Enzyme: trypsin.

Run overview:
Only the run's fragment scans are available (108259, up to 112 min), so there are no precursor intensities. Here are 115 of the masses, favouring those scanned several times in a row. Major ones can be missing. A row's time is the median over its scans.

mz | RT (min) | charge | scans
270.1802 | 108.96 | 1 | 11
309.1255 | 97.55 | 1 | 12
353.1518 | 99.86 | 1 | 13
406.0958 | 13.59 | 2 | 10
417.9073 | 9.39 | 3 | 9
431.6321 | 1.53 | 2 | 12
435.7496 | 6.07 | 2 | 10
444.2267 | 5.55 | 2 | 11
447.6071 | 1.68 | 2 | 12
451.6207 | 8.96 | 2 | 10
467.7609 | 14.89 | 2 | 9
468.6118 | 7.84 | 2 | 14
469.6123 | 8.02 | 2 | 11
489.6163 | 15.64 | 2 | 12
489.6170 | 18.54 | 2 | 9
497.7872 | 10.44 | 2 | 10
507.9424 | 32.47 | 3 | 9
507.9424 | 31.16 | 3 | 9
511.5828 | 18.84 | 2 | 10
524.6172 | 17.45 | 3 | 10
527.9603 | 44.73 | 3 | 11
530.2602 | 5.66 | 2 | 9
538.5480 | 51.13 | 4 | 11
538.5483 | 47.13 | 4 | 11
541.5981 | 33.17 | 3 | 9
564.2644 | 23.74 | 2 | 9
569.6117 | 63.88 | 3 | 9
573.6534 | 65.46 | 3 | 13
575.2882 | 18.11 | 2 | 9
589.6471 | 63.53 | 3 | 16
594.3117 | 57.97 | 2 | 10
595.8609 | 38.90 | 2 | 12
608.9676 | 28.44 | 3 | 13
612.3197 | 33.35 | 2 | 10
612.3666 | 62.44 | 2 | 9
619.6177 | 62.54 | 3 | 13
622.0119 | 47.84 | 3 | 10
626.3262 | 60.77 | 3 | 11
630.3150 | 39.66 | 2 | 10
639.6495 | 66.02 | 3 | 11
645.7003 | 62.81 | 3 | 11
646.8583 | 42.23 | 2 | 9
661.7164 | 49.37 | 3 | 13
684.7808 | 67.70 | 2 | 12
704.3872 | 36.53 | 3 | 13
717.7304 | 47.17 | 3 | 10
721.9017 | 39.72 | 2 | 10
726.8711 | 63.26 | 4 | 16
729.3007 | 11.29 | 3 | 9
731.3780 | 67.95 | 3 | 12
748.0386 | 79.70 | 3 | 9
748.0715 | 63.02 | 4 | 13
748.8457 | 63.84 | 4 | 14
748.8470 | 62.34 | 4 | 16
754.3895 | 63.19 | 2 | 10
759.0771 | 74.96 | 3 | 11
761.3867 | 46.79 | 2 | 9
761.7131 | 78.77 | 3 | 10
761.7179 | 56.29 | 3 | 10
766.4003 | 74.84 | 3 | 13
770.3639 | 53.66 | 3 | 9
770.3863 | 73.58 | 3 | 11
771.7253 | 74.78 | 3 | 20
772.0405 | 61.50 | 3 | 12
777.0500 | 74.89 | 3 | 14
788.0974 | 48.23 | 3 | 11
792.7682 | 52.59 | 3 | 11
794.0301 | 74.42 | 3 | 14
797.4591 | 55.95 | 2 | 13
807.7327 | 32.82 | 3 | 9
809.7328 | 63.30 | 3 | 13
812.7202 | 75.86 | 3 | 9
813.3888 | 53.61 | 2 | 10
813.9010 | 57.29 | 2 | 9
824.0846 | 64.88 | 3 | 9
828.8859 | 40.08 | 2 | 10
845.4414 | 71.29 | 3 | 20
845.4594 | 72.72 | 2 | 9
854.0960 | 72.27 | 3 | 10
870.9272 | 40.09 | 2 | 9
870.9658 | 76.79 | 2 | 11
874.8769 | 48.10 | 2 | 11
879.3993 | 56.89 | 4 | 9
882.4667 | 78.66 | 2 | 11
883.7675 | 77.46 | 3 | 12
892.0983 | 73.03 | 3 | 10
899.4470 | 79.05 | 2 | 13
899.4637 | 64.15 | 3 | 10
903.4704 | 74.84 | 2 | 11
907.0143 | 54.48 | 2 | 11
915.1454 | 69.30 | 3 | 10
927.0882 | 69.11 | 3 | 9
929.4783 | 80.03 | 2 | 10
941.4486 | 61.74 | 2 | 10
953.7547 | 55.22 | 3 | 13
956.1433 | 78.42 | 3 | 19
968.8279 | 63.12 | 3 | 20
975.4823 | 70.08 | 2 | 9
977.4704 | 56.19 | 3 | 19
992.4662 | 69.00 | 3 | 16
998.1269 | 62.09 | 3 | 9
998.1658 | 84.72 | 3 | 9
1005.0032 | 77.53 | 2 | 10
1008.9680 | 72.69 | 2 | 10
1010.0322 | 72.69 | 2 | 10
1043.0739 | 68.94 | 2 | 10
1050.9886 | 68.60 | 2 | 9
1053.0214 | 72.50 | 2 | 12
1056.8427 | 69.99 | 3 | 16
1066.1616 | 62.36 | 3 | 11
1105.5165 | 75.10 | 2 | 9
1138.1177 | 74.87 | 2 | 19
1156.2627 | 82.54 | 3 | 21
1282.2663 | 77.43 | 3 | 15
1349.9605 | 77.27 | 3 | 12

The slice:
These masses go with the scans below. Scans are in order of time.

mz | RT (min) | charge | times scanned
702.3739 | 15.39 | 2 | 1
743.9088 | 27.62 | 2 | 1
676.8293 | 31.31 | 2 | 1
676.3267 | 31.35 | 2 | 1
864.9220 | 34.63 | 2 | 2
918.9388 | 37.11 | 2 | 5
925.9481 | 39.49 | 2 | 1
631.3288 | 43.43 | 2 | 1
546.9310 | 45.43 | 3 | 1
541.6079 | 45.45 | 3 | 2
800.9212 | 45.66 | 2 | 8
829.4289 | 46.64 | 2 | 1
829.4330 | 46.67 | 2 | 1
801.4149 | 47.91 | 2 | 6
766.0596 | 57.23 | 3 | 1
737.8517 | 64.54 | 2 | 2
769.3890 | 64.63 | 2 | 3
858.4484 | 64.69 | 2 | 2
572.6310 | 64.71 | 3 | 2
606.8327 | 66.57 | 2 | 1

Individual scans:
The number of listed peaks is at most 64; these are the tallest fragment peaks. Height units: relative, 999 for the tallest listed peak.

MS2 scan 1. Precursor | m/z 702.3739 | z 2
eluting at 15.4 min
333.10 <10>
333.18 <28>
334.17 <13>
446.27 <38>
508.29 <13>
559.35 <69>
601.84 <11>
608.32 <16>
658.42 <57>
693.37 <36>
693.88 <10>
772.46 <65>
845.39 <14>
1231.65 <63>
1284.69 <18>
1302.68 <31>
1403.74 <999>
Fragment annotation:
y3: 333.18
y4: 446.27
y5: 559.35
y6: 658.42
y7: 772.46
y9^2: 508.29
y11: 1231.65
y12: 1302.68
b8: 845.39
y12-18: 1284.69
precursor-18^2: 693.37
precursor: 1403.74
First choice: TATDDKNVILSAR
Reliability: 0.99
Competing matches: -

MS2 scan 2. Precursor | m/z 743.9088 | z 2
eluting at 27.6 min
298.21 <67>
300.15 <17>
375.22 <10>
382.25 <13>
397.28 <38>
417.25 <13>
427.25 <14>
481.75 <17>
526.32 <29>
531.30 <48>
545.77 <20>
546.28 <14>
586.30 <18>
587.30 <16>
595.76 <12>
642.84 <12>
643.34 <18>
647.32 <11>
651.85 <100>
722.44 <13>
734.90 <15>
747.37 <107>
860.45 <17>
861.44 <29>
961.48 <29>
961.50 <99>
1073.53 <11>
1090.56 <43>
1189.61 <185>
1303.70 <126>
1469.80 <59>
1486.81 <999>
Fragment annotation:
y3: 417.25
y4: 531.30
y6: 747.37
y7: 860.45
y8: 961.50
y9: 1090.56
y9^2: 545.77
y10: 1189.61
y11^2: 651.85
b3: 298.21
b4: 397.28
b5: 526.32
y10-18^2: 586.30
y11-18^2: 642.84
y11-17^2: 643.34
b7-18: 722.44
precursor-18^2: 734.90
precursor: 1486.81
First choice: AIIVETLTDNKNR
Reliability: 0.99
Competing matches: -

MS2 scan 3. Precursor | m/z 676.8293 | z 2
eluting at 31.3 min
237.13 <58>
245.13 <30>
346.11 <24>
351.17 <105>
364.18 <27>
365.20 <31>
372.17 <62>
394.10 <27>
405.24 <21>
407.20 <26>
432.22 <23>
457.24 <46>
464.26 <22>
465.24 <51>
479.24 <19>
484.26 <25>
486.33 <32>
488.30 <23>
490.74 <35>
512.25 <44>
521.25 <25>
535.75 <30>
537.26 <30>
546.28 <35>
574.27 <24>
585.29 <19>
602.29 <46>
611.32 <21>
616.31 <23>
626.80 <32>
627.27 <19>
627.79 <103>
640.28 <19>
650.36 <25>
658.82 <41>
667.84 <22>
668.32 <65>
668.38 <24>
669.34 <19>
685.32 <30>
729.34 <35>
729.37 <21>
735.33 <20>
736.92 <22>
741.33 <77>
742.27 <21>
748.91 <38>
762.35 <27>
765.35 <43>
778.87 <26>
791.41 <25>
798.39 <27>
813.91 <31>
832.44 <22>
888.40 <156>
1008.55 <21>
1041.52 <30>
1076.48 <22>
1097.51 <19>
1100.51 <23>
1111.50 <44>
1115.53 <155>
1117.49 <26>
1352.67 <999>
Fragment annotation:
y3: 407.20
y4: 521.25
y6: 741.33
y7: 888.40
y9: 1115.53
y10^2: 626.80
b2: 237.13
b3: 351.17
b4: 464.26
b5: 611.32
b9: 1076.48
y9-18: 1097.51
First choice: VHNLFGYNMTR picked at isotope +1
Reliability: 0.99
Competing matches: -

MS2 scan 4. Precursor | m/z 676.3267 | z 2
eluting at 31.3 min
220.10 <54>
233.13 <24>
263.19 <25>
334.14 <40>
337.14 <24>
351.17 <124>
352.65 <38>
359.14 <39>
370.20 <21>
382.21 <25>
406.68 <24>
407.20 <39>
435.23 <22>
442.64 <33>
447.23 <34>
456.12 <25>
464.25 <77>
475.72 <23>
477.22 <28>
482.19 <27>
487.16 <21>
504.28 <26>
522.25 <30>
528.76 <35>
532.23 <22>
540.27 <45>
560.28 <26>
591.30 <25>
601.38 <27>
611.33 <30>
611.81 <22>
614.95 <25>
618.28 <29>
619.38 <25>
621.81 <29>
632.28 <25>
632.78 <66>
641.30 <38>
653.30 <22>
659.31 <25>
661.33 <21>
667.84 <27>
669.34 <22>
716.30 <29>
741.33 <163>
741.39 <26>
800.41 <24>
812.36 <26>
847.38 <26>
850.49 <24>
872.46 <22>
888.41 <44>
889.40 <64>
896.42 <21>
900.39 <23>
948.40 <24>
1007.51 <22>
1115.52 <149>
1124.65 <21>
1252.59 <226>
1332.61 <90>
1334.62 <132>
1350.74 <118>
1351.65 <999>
Fragment annotation:
y3: 407.20
y6: 741.33
y7: 888.41
y9: 1115.52
y10: 1252.59
b4: 464.25
b5: 611.33
y5-17^2: 334.14
y10-17^2: 618.28
b4-17: 447.23
precursor: 1351.65
First choice: VHNLFGYNMTR
Reliability: 0.99
Competing matches: -

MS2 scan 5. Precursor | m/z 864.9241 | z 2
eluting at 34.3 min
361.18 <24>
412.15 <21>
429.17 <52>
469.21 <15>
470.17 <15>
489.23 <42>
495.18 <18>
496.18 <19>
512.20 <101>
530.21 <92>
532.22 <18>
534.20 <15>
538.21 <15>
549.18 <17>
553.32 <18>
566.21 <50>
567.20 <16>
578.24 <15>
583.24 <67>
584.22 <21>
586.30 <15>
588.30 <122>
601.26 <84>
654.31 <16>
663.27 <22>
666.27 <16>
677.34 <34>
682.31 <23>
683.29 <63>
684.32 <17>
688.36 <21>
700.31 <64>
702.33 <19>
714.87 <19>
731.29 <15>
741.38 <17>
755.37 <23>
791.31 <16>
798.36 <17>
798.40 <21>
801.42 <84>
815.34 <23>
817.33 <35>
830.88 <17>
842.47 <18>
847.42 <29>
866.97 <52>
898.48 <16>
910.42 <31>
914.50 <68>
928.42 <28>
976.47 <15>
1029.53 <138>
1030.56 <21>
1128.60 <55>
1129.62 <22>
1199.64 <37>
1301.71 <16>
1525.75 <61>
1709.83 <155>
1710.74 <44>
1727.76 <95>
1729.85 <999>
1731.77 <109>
Fragment annotation:
y3: 361.18
y4: 489.23
y5: 588.30
y7: 801.42
y8: 914.50
y9: 1029.53
y10: 1128.60
y11: 1199.64
y13^2: 714.87
b4: 429.17
b5: 530.21
b6: 601.26
b7: 700.31
b8: 815.34
b9: 928.42
y14-17: 1525.75
b4-17: 412.15
b5-18: 512.20
b6-18: 583.24
b6-17: 584.22
b7-18: 682.31
b7-17: 683.29
b9-18: 910.42
First choice: ADNQTAVDINVVQGER
Reliability: 0.99
Competing matches: -

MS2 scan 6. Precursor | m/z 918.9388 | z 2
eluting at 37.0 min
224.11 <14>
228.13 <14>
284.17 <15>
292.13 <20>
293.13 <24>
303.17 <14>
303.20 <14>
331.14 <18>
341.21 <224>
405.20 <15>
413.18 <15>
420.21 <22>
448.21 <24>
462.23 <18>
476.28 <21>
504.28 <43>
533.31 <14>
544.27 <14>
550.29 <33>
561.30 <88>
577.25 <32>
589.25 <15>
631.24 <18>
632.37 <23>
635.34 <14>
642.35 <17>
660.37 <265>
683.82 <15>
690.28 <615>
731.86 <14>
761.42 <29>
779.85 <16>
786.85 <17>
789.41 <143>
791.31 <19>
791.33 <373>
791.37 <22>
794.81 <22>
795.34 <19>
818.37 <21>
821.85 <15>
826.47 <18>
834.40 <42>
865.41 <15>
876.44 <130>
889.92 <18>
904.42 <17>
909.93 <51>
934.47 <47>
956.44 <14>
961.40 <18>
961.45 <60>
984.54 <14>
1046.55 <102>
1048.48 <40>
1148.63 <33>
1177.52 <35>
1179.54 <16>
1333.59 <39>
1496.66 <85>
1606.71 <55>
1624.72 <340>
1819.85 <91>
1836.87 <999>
Fragment annotation:
y5: 690.28
y6: 791.33
y7: 904.42
y8: 961.45
y9: 1048.48
y10: 1177.52
y10^2: 589.25
y12: 1333.59
y13: 1496.66
y14: 1624.72
b3: 341.21
b4: 504.28
b5: 561.30
b6: 660.37
b7: 789.41
b8: 876.44
b10: 1046.55
y14-18: 1606.71
b5-17: 544.27
b6-18: 642.35
a6: 632.37
a7: 761.42
precursor-18^2: 909.93
precursor: 1836.87
int. VQ: 228.13
int. QY: 292.13
int. VQYG: 448.21
First choice: LVQYGVESGITPEC[+57.0215]ER
Reliability: 0.99
Competing matches: -

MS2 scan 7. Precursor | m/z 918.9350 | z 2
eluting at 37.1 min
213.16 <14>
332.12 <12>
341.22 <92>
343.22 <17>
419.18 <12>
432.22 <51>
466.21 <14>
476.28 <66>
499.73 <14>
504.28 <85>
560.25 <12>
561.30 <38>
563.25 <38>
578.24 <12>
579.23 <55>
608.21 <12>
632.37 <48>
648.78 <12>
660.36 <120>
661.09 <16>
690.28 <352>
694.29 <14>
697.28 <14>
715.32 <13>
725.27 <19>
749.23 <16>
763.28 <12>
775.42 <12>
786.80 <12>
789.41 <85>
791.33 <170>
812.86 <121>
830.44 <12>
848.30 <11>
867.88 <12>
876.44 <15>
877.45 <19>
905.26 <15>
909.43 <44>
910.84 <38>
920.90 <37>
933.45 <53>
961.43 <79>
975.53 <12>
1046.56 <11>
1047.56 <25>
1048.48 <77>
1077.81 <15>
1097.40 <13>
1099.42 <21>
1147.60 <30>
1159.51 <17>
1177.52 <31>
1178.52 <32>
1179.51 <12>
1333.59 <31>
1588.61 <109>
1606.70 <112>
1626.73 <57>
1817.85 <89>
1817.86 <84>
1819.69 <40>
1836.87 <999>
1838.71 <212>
The same precursor as scan 6 and at about the same time. The peaks in common include that scan's b7, b8, y5, y6, y8, y9, y10 and y12.
Fragment annotation:
y5: 690.28
y6: 791.33
y8: 961.43
y9: 1048.48
y10: 1177.52
y12: 1333.59
y14^2: 812.86
b2: 213.16
b3: 341.22
b4: 504.28
b5: 561.30
b6: 660.36
b7: 789.41
b8: 876.44
b9: 933.45
b11: 1147.60
y10-18: 1159.51
y14-18: 1606.70
a4: 476.28
a6: 632.37
precursor: 1836.87
y10 iso1: 1178.52
First choice: LVQYGVESGITPEC[+57.0215]ER
Reliability: 0.99
Competing matches: -
Likely interfering peptide: SYVNDYC[+57.0215]QDMMEQR, charge 2, m/z 919.86; its peaks: y4 563.25, b5 579.23, y5 694.29, y12 1588.61

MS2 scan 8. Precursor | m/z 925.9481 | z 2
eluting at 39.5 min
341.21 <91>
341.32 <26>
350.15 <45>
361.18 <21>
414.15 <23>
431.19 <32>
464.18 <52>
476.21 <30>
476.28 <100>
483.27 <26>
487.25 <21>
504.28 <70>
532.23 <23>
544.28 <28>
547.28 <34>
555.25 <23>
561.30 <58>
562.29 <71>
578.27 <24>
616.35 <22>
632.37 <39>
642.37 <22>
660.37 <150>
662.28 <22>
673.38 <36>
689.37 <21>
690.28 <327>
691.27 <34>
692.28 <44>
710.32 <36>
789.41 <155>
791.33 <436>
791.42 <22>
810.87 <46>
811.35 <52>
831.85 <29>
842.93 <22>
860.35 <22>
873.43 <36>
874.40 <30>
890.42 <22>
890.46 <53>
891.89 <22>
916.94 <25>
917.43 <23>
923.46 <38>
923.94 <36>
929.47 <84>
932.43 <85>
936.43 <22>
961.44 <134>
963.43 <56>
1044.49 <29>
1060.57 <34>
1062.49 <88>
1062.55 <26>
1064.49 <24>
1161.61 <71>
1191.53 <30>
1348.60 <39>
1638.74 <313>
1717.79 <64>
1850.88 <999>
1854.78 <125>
Fragment annotation: -
First choice: unidentified

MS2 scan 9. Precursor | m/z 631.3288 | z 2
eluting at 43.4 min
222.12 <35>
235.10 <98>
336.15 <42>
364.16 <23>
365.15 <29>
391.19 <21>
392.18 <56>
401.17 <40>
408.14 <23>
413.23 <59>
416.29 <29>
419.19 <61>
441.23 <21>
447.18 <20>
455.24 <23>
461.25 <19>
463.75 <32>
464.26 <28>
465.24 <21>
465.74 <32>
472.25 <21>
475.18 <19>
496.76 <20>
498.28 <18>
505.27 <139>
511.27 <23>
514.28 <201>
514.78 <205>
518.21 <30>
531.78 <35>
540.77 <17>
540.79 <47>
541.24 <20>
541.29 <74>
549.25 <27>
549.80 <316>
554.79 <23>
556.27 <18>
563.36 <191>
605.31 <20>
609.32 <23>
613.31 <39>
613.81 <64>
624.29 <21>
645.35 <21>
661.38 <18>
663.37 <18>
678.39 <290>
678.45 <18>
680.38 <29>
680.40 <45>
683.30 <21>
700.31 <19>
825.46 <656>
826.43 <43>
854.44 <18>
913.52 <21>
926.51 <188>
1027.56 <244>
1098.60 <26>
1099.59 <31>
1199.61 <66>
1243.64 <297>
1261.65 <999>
Fragment annotation:
y3: 416.29
y4: 563.36
y5: 678.39
y6: 825.46
y6^2: 413.23
y7: 926.51
y7^2: 463.75
y8: 1027.56
y8^2: 514.28
y9: 1098.60
y9^2: 549.80
b2: 235.10
b3: 336.15
y5-17: 661.38
y7-17^2: 455.24
y8-18^2: 505.27
y9-18^2: 540.79
y9-17^2: 541.29
b4-18: 419.19
precursor: 1261.65
y8^2 iso1: 514.78
y9 iso1: 1099.59
First choice: YATTFDFLKR
Reliability: 0.99
Competing matches: -

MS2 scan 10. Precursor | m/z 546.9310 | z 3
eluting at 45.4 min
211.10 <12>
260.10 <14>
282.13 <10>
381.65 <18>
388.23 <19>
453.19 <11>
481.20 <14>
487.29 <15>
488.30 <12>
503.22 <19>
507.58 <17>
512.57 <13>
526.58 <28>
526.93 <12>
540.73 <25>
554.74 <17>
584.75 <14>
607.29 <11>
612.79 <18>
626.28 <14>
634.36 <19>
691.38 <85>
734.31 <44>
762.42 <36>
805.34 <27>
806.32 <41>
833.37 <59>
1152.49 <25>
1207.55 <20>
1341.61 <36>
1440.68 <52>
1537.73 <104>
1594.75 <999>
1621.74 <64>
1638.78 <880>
Fragment annotation:
y3: 388.23
y5: 634.36
y6: 691.38
y7: 762.42
y11^2: 607.29
y12: 1341.61
y13: 1440.68
y14: 1537.73
b7: 806.32
b11: 1152.49
precursor: 1638.78
First choice: TPVQVNEAAGFVVNR and a calcium ion in place of two protons (+37.947 Da), position not fixed by the fragments
Reliability: 0.90
Competing matches: -

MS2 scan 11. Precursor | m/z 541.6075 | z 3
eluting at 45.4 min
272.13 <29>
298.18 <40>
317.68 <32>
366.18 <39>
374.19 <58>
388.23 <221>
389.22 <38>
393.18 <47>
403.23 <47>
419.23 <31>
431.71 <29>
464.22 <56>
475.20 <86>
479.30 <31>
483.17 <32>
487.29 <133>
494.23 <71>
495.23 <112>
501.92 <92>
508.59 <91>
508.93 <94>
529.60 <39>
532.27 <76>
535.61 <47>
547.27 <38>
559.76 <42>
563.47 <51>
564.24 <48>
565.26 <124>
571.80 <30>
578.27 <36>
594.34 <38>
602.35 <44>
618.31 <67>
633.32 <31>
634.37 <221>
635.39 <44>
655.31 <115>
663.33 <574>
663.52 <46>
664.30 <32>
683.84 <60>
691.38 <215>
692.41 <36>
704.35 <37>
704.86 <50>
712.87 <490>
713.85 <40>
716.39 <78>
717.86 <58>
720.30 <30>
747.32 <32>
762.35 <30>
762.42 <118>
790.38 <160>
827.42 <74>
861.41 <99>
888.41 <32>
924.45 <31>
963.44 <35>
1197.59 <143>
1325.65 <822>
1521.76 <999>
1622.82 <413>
Against scan 10, this peptide measures about 15.97 Da lighter. Shared peaks include that scan's y3, y5, y6 and y7. Shifted by that mass: scan 10's y12 to 1325.65, y14 to 1521.76.
Fragment annotation:
y3: 388.23
y4: 487.29
y5: 634.37
y5^2: 317.68
y6: 691.38
y7: 762.42
y11: 1197.59
y12: 1325.65
y12^2: 663.33
y13^2: 712.87
y14: 1521.76
b3: 298.18
b7: 790.38
b8: 861.41
y2-17: 272.13
y13-17^2: 704.35
precursor-18^3: 535.61
precursor: 1622.82
First choice: TPVQVNEAAGFVVNR and a sodium ion in place of a proton (+21.982 Da), position not fixed by the fragments
Reliability: 0.90
Competing matches: -

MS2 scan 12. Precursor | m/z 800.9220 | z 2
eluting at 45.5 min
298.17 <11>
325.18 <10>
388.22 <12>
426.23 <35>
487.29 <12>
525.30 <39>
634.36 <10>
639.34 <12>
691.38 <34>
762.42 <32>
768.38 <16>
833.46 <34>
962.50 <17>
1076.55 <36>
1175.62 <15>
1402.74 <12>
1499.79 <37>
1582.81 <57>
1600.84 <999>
Against scan 11, the neutral mass is about 21.97 Da lighter. Recurring here: scan 11's b3, y3, y4, y5, y6 and y7. Shifted by that mass: that scan's y11 to 1175.62, y14 to 1499.79.
Fragment annotation:
y3: 388.22
y4: 487.29
y5: 634.36
y6: 691.38
y7: 762.42
y8: 833.46
y9: 962.50
y10: 1076.55
y11: 1175.62
y13: 1402.74
y14: 1499.79
b3: 298.17
b4: 426.23
b5: 525.30
b6: 639.34
b7: 768.38
precursor: 1600.84
int. PVQ: 325.18
First choice: TPVQVNEAAGFVVNR
Reliability: 0.99
Competing matches: -

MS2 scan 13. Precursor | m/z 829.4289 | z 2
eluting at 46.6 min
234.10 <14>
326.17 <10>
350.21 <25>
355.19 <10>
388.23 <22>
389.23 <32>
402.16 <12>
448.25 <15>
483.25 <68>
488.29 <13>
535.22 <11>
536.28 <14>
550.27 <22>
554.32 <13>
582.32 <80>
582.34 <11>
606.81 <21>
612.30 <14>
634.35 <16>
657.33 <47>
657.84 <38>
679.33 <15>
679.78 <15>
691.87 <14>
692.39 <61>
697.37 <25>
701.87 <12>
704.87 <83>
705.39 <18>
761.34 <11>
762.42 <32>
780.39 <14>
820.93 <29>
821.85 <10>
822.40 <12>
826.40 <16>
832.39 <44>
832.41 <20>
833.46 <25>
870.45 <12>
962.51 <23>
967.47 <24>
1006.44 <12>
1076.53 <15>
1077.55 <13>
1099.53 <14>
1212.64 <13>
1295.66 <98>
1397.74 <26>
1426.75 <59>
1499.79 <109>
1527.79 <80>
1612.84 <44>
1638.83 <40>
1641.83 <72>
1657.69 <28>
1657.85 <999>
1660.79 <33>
Relative to scan 12, this peptide measures about 57.01 Da heavier. The peaks in common include that scan's y3, y5, y7, y8, y9, y10 and y14. Shifted by that mass: scan 12's b3 to 355.19, b4 to 483.25, b5 to 582.32.
Fragment annotation:
y3: 388.23
y5: 634.35
y7: 762.42
y8: 833.46
y9: 962.51
y10: 1076.53
y13^2: 701.87
y14: 1499.79
b3: 355.19
b4: 483.25
b5: 582.32
b9: 967.47
b6-17: 679.33
a5: 554.32
precursor: 1657.85
First choice: [+57.0215]-TPVQVNEAAGFVVNR
Reliability: 0.90
Competing matches: -

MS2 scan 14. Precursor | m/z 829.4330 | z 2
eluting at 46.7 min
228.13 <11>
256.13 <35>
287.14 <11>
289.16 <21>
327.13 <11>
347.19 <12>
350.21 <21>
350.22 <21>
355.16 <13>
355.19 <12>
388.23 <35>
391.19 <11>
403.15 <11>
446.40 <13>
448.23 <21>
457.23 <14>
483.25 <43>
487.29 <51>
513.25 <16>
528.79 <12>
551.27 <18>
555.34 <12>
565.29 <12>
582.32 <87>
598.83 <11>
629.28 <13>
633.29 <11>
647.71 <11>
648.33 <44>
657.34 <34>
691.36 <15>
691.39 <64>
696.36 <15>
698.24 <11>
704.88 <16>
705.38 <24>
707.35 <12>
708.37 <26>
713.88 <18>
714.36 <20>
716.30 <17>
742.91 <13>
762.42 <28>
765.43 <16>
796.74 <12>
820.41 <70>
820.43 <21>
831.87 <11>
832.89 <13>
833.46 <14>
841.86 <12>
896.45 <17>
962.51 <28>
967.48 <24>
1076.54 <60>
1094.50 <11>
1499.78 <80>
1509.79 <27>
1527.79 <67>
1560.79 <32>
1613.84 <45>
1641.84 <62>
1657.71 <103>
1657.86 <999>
The same precursor as scan 13 and at about the same time. Recurring here: scan 13's b5, b9, y3, y7, y8, y9, y10 and y14.
Fragment annotation:
y2: 289.16
y3: 388.23
y4: 487.29
y6: 691.39
y7: 762.42
y8: 833.46
y9: 962.51
y10: 1076.54
y14: 1499.78
b2: 256.13
b3: 355.19
b4: 483.25
b5: 582.32
b6: 696.36
b8: 896.45
b9: 967.48
b5-17: 565.29
a2: 228.13
precursor-18^2: 820.43
precursor: 1657.86
First choice: [+57.0215]-TPVQVNEAAGFVVNR
Reliability: 0.85
Competing matches: none of these 0.15

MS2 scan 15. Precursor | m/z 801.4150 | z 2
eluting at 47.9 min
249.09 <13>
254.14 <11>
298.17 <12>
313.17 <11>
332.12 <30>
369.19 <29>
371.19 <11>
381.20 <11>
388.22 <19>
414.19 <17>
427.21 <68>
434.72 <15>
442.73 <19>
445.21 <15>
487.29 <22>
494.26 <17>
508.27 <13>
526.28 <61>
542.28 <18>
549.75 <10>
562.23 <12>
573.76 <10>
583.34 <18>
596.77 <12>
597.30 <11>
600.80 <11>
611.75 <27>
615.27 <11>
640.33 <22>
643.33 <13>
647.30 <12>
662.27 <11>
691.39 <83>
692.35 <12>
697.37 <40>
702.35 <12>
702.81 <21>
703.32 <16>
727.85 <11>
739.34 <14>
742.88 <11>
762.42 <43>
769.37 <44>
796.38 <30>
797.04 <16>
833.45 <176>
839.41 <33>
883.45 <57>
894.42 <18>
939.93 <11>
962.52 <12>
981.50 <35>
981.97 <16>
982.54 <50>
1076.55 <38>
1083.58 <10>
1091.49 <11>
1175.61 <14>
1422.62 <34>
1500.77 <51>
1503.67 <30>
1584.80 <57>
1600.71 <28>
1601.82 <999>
Compared with scan 12, this peptide measures about 0.99 Da heavier. The peaks in common include scan 12's y3, y4, y6, y7, y8, y9, y10 and y11. Moved by the same mass: scan 12's b4 to 427.21, b5 to 526.28, b6 to 640.33, b7 to 769.37, y14 to 1500.77.
Fragment annotation:
y3: 388.22
y4: 487.29
y6: 691.39
y7: 762.42
y8: 833.45
y9: 962.52
y10: 1076.55
y11: 1175.61
y13^2: 702.35
y14: 1500.77
b3: 298.17
b4: 427.21
b5: 526.28
b6: 640.33
b7: 769.37
b5-18: 508.27
b9-17: 894.42
precursor: 1601.82
int. VNEA: 414.19
First choice: TPVQ[+0.9840]VNEAAGFVVNR
Reliability: 0.99
Competing matches: -

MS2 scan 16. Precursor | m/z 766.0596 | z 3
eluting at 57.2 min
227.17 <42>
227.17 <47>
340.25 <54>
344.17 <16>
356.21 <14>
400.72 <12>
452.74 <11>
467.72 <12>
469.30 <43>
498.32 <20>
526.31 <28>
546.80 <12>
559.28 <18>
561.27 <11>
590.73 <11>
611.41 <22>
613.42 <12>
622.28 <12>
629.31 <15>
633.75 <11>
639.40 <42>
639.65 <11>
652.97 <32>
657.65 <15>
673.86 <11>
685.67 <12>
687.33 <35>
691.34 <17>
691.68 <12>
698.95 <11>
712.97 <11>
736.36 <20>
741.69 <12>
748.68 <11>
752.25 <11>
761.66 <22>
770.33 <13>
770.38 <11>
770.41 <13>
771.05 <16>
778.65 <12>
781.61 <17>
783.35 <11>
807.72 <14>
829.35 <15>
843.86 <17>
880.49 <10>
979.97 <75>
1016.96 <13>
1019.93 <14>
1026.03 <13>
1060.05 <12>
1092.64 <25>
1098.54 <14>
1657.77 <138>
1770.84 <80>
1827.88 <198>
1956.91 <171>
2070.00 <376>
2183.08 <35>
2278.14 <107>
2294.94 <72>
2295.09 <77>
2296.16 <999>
Fragment annotation:
y5: 559.28
y6: 687.33
y6^2: 344.17
y7^2: 400.72
y11^2: 629.31
y13^2: 736.36
y15: 1657.77
y16: 1770.84
y17: 1827.88
y18: 1956.91
y18^3: 652.97
y19: 2070.00
y20: 2183.08
b2: 227.17
b3: 340.25
b4: 469.30
b6: 639.40
a6: 611.41
precursor: 2296.16
First choice: LLLEGIGEDVN[+0.9840]REGLQGTPER
Reliability: 0.90
Competing matches: -

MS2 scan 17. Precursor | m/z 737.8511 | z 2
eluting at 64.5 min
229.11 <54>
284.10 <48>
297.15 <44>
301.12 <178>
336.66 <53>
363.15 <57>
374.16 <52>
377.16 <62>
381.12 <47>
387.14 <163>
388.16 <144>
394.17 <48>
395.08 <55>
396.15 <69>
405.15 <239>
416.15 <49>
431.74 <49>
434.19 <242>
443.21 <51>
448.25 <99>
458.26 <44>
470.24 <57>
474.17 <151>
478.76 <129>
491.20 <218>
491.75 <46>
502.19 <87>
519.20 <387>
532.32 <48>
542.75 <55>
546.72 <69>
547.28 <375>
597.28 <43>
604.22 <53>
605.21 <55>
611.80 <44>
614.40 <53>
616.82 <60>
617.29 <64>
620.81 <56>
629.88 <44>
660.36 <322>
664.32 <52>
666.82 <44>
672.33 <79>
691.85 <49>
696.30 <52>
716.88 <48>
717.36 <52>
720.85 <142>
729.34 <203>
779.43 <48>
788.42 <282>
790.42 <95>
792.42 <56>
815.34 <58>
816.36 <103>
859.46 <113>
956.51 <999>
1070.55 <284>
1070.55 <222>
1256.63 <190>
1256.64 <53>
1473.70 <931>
Fragment annotation:
y4: 434.19
y5: 547.28
y6: 660.36
y7: 788.42
y8: 859.46
y9: 956.51
y9^2: 478.76
y10: 1070.55
y11: 1256.64
y12^2: 672.33
b3: 405.15
b4: 519.20
b7: 815.34
y9-17^2: 470.24
b3-18: 387.14
a3: 377.16
precursor-17^2: 729.34
int. PAQ: 297.15
int. WN: 301.12
int. SWN: 388.16
First choice: MSWNPAQILGSDR
Reliability: 0.99
Competing matches: -

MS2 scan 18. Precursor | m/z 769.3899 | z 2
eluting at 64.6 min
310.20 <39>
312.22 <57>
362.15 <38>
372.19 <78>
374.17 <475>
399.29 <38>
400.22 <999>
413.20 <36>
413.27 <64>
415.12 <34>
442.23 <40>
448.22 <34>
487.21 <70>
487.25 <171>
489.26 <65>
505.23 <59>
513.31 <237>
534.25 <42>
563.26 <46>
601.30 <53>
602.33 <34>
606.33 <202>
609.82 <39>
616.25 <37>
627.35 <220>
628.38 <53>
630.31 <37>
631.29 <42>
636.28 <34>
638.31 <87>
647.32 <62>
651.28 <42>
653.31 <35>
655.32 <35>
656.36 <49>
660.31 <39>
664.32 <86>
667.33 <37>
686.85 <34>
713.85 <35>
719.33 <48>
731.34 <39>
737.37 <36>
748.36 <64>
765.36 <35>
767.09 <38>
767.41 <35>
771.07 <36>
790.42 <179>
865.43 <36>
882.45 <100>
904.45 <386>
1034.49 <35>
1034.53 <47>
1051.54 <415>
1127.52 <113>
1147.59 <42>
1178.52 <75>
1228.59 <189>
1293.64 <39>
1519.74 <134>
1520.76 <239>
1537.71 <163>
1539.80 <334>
Fragment annotation:
y3: 400.22
y4: 513.31
y5: 627.35
y6: 790.42
y7: 904.45
y10: 1293.64
y10^2: 647.32
b3: 374.17
b4: 487.25
b6: 748.36
y8-17: 1034.49
y9-17: 1147.59
b6-17: 731.34
int. NYNI: 505.23
First choice: LMELFNYNIPQR
Reliability: 0.99
Competing matches: -

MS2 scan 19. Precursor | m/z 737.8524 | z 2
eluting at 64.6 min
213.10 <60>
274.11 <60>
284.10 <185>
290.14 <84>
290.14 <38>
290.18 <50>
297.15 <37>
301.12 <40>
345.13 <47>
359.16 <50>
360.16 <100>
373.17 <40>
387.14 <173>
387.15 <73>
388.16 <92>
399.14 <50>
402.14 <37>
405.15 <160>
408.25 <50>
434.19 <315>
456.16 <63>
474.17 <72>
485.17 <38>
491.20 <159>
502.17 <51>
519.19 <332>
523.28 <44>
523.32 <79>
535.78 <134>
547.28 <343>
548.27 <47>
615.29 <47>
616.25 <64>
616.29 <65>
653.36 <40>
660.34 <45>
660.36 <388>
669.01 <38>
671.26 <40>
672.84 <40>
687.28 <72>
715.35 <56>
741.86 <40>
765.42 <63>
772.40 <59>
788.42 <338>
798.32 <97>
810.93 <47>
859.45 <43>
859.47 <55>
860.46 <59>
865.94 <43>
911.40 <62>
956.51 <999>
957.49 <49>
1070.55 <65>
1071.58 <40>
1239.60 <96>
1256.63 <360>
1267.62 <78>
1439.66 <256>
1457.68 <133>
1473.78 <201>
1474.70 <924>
Same precursor as scan 17 and at about the same time. Recurring here: that scan's y4, y5, y6, y7, y8, y9, y10 and y11.
Fragment annotation:
y2: 290.14
y4: 434.19
y5: 547.28
y6: 660.36
y7: 788.42
y8: 859.47
y9: 956.51
y10: 1070.55
y10^2: 535.78
y11: 1256.63
b3: 405.15
b4: 519.19
b5: 616.25
b6: 687.28
y3-18: 359.16
y11-17: 1239.60
b3-18: 387.15
b4-17: 502.17
b7-17: 798.32
b8-17: 911.40
a4: 491.20
precursor: 1474.70
int. LGSD: 373.17
int. SWN: 388.16
int. PAQIL: 523.32
First choice: MSWNPAQILGSDR
Reliability: 0.99
Competing matches: -

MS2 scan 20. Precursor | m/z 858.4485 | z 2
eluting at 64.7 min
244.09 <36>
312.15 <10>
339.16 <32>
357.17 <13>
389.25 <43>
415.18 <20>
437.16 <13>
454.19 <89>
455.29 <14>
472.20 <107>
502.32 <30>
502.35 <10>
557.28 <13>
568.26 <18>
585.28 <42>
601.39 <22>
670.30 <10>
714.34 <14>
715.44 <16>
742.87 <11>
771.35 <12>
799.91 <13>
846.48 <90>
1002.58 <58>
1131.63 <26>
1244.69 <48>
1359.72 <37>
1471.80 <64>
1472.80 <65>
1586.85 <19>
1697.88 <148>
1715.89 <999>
Fragment annotation:
y3: 389.25
y4: 502.32
y5: 601.39
y6: 715.44
y7: 846.48
y9: 1002.58
y10: 1131.63
y11: 1244.69
y12: 1359.72
y13: 1472.80
y14: 1586.85
b2: 244.09
b3: 357.17
b4: 472.20
b5: 585.28
b6: 714.34
b7: 771.35
b3-18: 339.16
b4-18: 454.19
b5-17: 568.26
a5: 557.28
precursor: 1715.89
int. DIEG: 415.18
First choice: ENLDIEGVMNVLNKK
Reliability: 0.99
Competing matches: -

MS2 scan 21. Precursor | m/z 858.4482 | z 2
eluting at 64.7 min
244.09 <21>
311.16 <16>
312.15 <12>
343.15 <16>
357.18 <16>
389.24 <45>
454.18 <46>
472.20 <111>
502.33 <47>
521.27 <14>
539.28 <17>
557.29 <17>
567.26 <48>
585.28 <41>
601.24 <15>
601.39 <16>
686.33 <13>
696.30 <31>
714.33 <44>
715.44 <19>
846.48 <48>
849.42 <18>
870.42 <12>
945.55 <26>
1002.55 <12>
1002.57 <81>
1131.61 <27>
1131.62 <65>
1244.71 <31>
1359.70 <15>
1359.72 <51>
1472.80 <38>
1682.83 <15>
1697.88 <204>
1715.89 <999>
Same precursor as scan 20 and at about the same time. Shared peaks include scan 20's y5, y6, y7, y9, y10, y11, y12 and y13.
Fragment annotation:
y3: 389.24
y4: 502.33
y5: 601.39
y6: 715.44
y7: 846.48
y8: 945.55
y9: 1002.57
y10: 1131.62
y11: 1244.71
y12: 1359.72
y13: 1472.80
b2: 244.09
b3: 357.18
b4: 472.20
b5: 585.28
b6: 714.33
b8: 870.42
b4-18: 454.18
b5-18: 567.26
a5: 557.29
a6: 686.33
precursor: 1715.89
First choice: ENLDIEGVMNVLNKK
Reliability: 0.99
Competing matches: -

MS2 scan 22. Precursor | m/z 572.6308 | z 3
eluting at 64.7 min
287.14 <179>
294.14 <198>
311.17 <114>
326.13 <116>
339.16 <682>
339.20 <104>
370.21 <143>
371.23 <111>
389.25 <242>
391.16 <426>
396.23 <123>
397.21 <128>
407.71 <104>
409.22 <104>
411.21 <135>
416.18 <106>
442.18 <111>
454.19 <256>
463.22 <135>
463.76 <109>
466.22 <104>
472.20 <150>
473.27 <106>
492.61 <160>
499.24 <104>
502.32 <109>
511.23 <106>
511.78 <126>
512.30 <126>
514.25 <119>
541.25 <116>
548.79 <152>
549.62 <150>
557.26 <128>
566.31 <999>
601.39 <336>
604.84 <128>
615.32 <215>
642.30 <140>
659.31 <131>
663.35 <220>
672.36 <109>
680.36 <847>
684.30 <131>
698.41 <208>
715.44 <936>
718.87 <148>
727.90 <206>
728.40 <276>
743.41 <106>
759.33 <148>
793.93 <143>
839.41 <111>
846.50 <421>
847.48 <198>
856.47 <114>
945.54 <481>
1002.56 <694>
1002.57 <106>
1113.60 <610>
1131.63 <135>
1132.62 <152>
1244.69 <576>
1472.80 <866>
Same neutral mass as scan 21, at another charge and at about the same time. Recurring here: that scan's y5, y6, y7, y8, y9, y10, y11 and y13.
Fragment annotation:
y3: 389.25
y4: 502.32
y5: 601.39
y6: 715.44
y7: 846.50
y8: 945.54
y8^2: 473.27
y9: 1002.57
y10: 1131.63
y10^2: 566.31
y11: 1244.69
y12^2: 680.36
y13: 1472.80
y14^2: 793.93
b4: 472.20
y6-17: 698.41
y10-18: 1113.60
y13-18^2: 727.90
y13-17^2: 728.40
b3-18: 339.16
b4-18: 454.19
First choice: ENLDIEGVMNVLNKK
Reliability: 0.99
Competing matches: -

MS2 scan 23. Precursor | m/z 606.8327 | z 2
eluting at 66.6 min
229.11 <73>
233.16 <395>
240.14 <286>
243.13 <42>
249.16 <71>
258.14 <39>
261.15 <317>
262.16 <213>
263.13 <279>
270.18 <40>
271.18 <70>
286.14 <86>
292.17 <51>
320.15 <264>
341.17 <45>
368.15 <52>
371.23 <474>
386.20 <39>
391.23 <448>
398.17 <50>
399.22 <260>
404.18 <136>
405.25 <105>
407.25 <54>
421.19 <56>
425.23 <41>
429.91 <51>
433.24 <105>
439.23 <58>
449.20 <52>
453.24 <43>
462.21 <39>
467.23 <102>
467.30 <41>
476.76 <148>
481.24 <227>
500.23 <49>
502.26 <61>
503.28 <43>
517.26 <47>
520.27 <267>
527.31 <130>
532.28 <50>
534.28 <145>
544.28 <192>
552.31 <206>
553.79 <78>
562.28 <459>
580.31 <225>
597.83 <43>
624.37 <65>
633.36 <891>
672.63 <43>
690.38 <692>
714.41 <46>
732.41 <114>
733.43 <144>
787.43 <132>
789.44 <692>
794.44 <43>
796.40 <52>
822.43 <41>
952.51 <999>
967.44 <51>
Fragment annotation:
y2: 263.13
y3: 391.23
y4: 520.27
y5: 633.36
y6: 732.41
y7: 789.44
y8: 952.51
y8^2: 476.76
b2: 261.15
b4: 481.24
b5: 580.31
b7: 822.43
y4-18: 502.26
y6-18: 714.41
a2: 233.16
a7: 794.44
precursor-18^2: 597.83
int. GVL: 270.18
int. LEK: 371.23
int. GVLE: 399.22
int. IYGV: 433.24
First choice: FIYGVLEKPF
Reliability: 0.99
Competing matches: -

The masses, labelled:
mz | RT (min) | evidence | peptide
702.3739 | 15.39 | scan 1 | TATDDKNVILSAR
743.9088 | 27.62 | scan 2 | AIIVETLTDNKNR
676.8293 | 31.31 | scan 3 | VHNLFGYNMTR picked at isotope +1
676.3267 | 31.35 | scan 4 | VHNLFGYNMTR
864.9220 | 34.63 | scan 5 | ADNQTAVDINVVQGER
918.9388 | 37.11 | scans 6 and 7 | LVQYGVESGITPEC[+57.0215]ER
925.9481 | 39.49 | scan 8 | unassigned
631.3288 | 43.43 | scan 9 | YATTFDFLKR
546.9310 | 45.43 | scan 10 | TPVQVNEAAGFVVNR, carrying a calcium ion in place of two protons (+37.947 Da) at an undetermined site
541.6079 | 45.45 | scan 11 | TPVQVNEAAGFVVNR with a sodium ion in place of a proton (+21.982 Da); the site is not settled
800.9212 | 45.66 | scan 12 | TPVQVNEAAGFVVNR
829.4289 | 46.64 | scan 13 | [+57.0215]-TPVQVNEAAGFVVNR
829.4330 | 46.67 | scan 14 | [+57.0215]-TPVQVNEAAGFVVNR
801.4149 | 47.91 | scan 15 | TPVQ[+0.9840]VNEAAGFVVNR
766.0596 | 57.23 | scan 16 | LLLEGIGEDVN[+0.9840]REGLQGTPER
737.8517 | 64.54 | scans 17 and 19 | MSWNPAQILGSDR
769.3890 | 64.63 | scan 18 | LMELFNYNIPQR
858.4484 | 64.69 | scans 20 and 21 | ENLDIEGVMNVLNKK
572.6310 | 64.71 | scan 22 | ENLDIEGVMNVLNKK
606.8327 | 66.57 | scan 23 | FIYGVLEKPF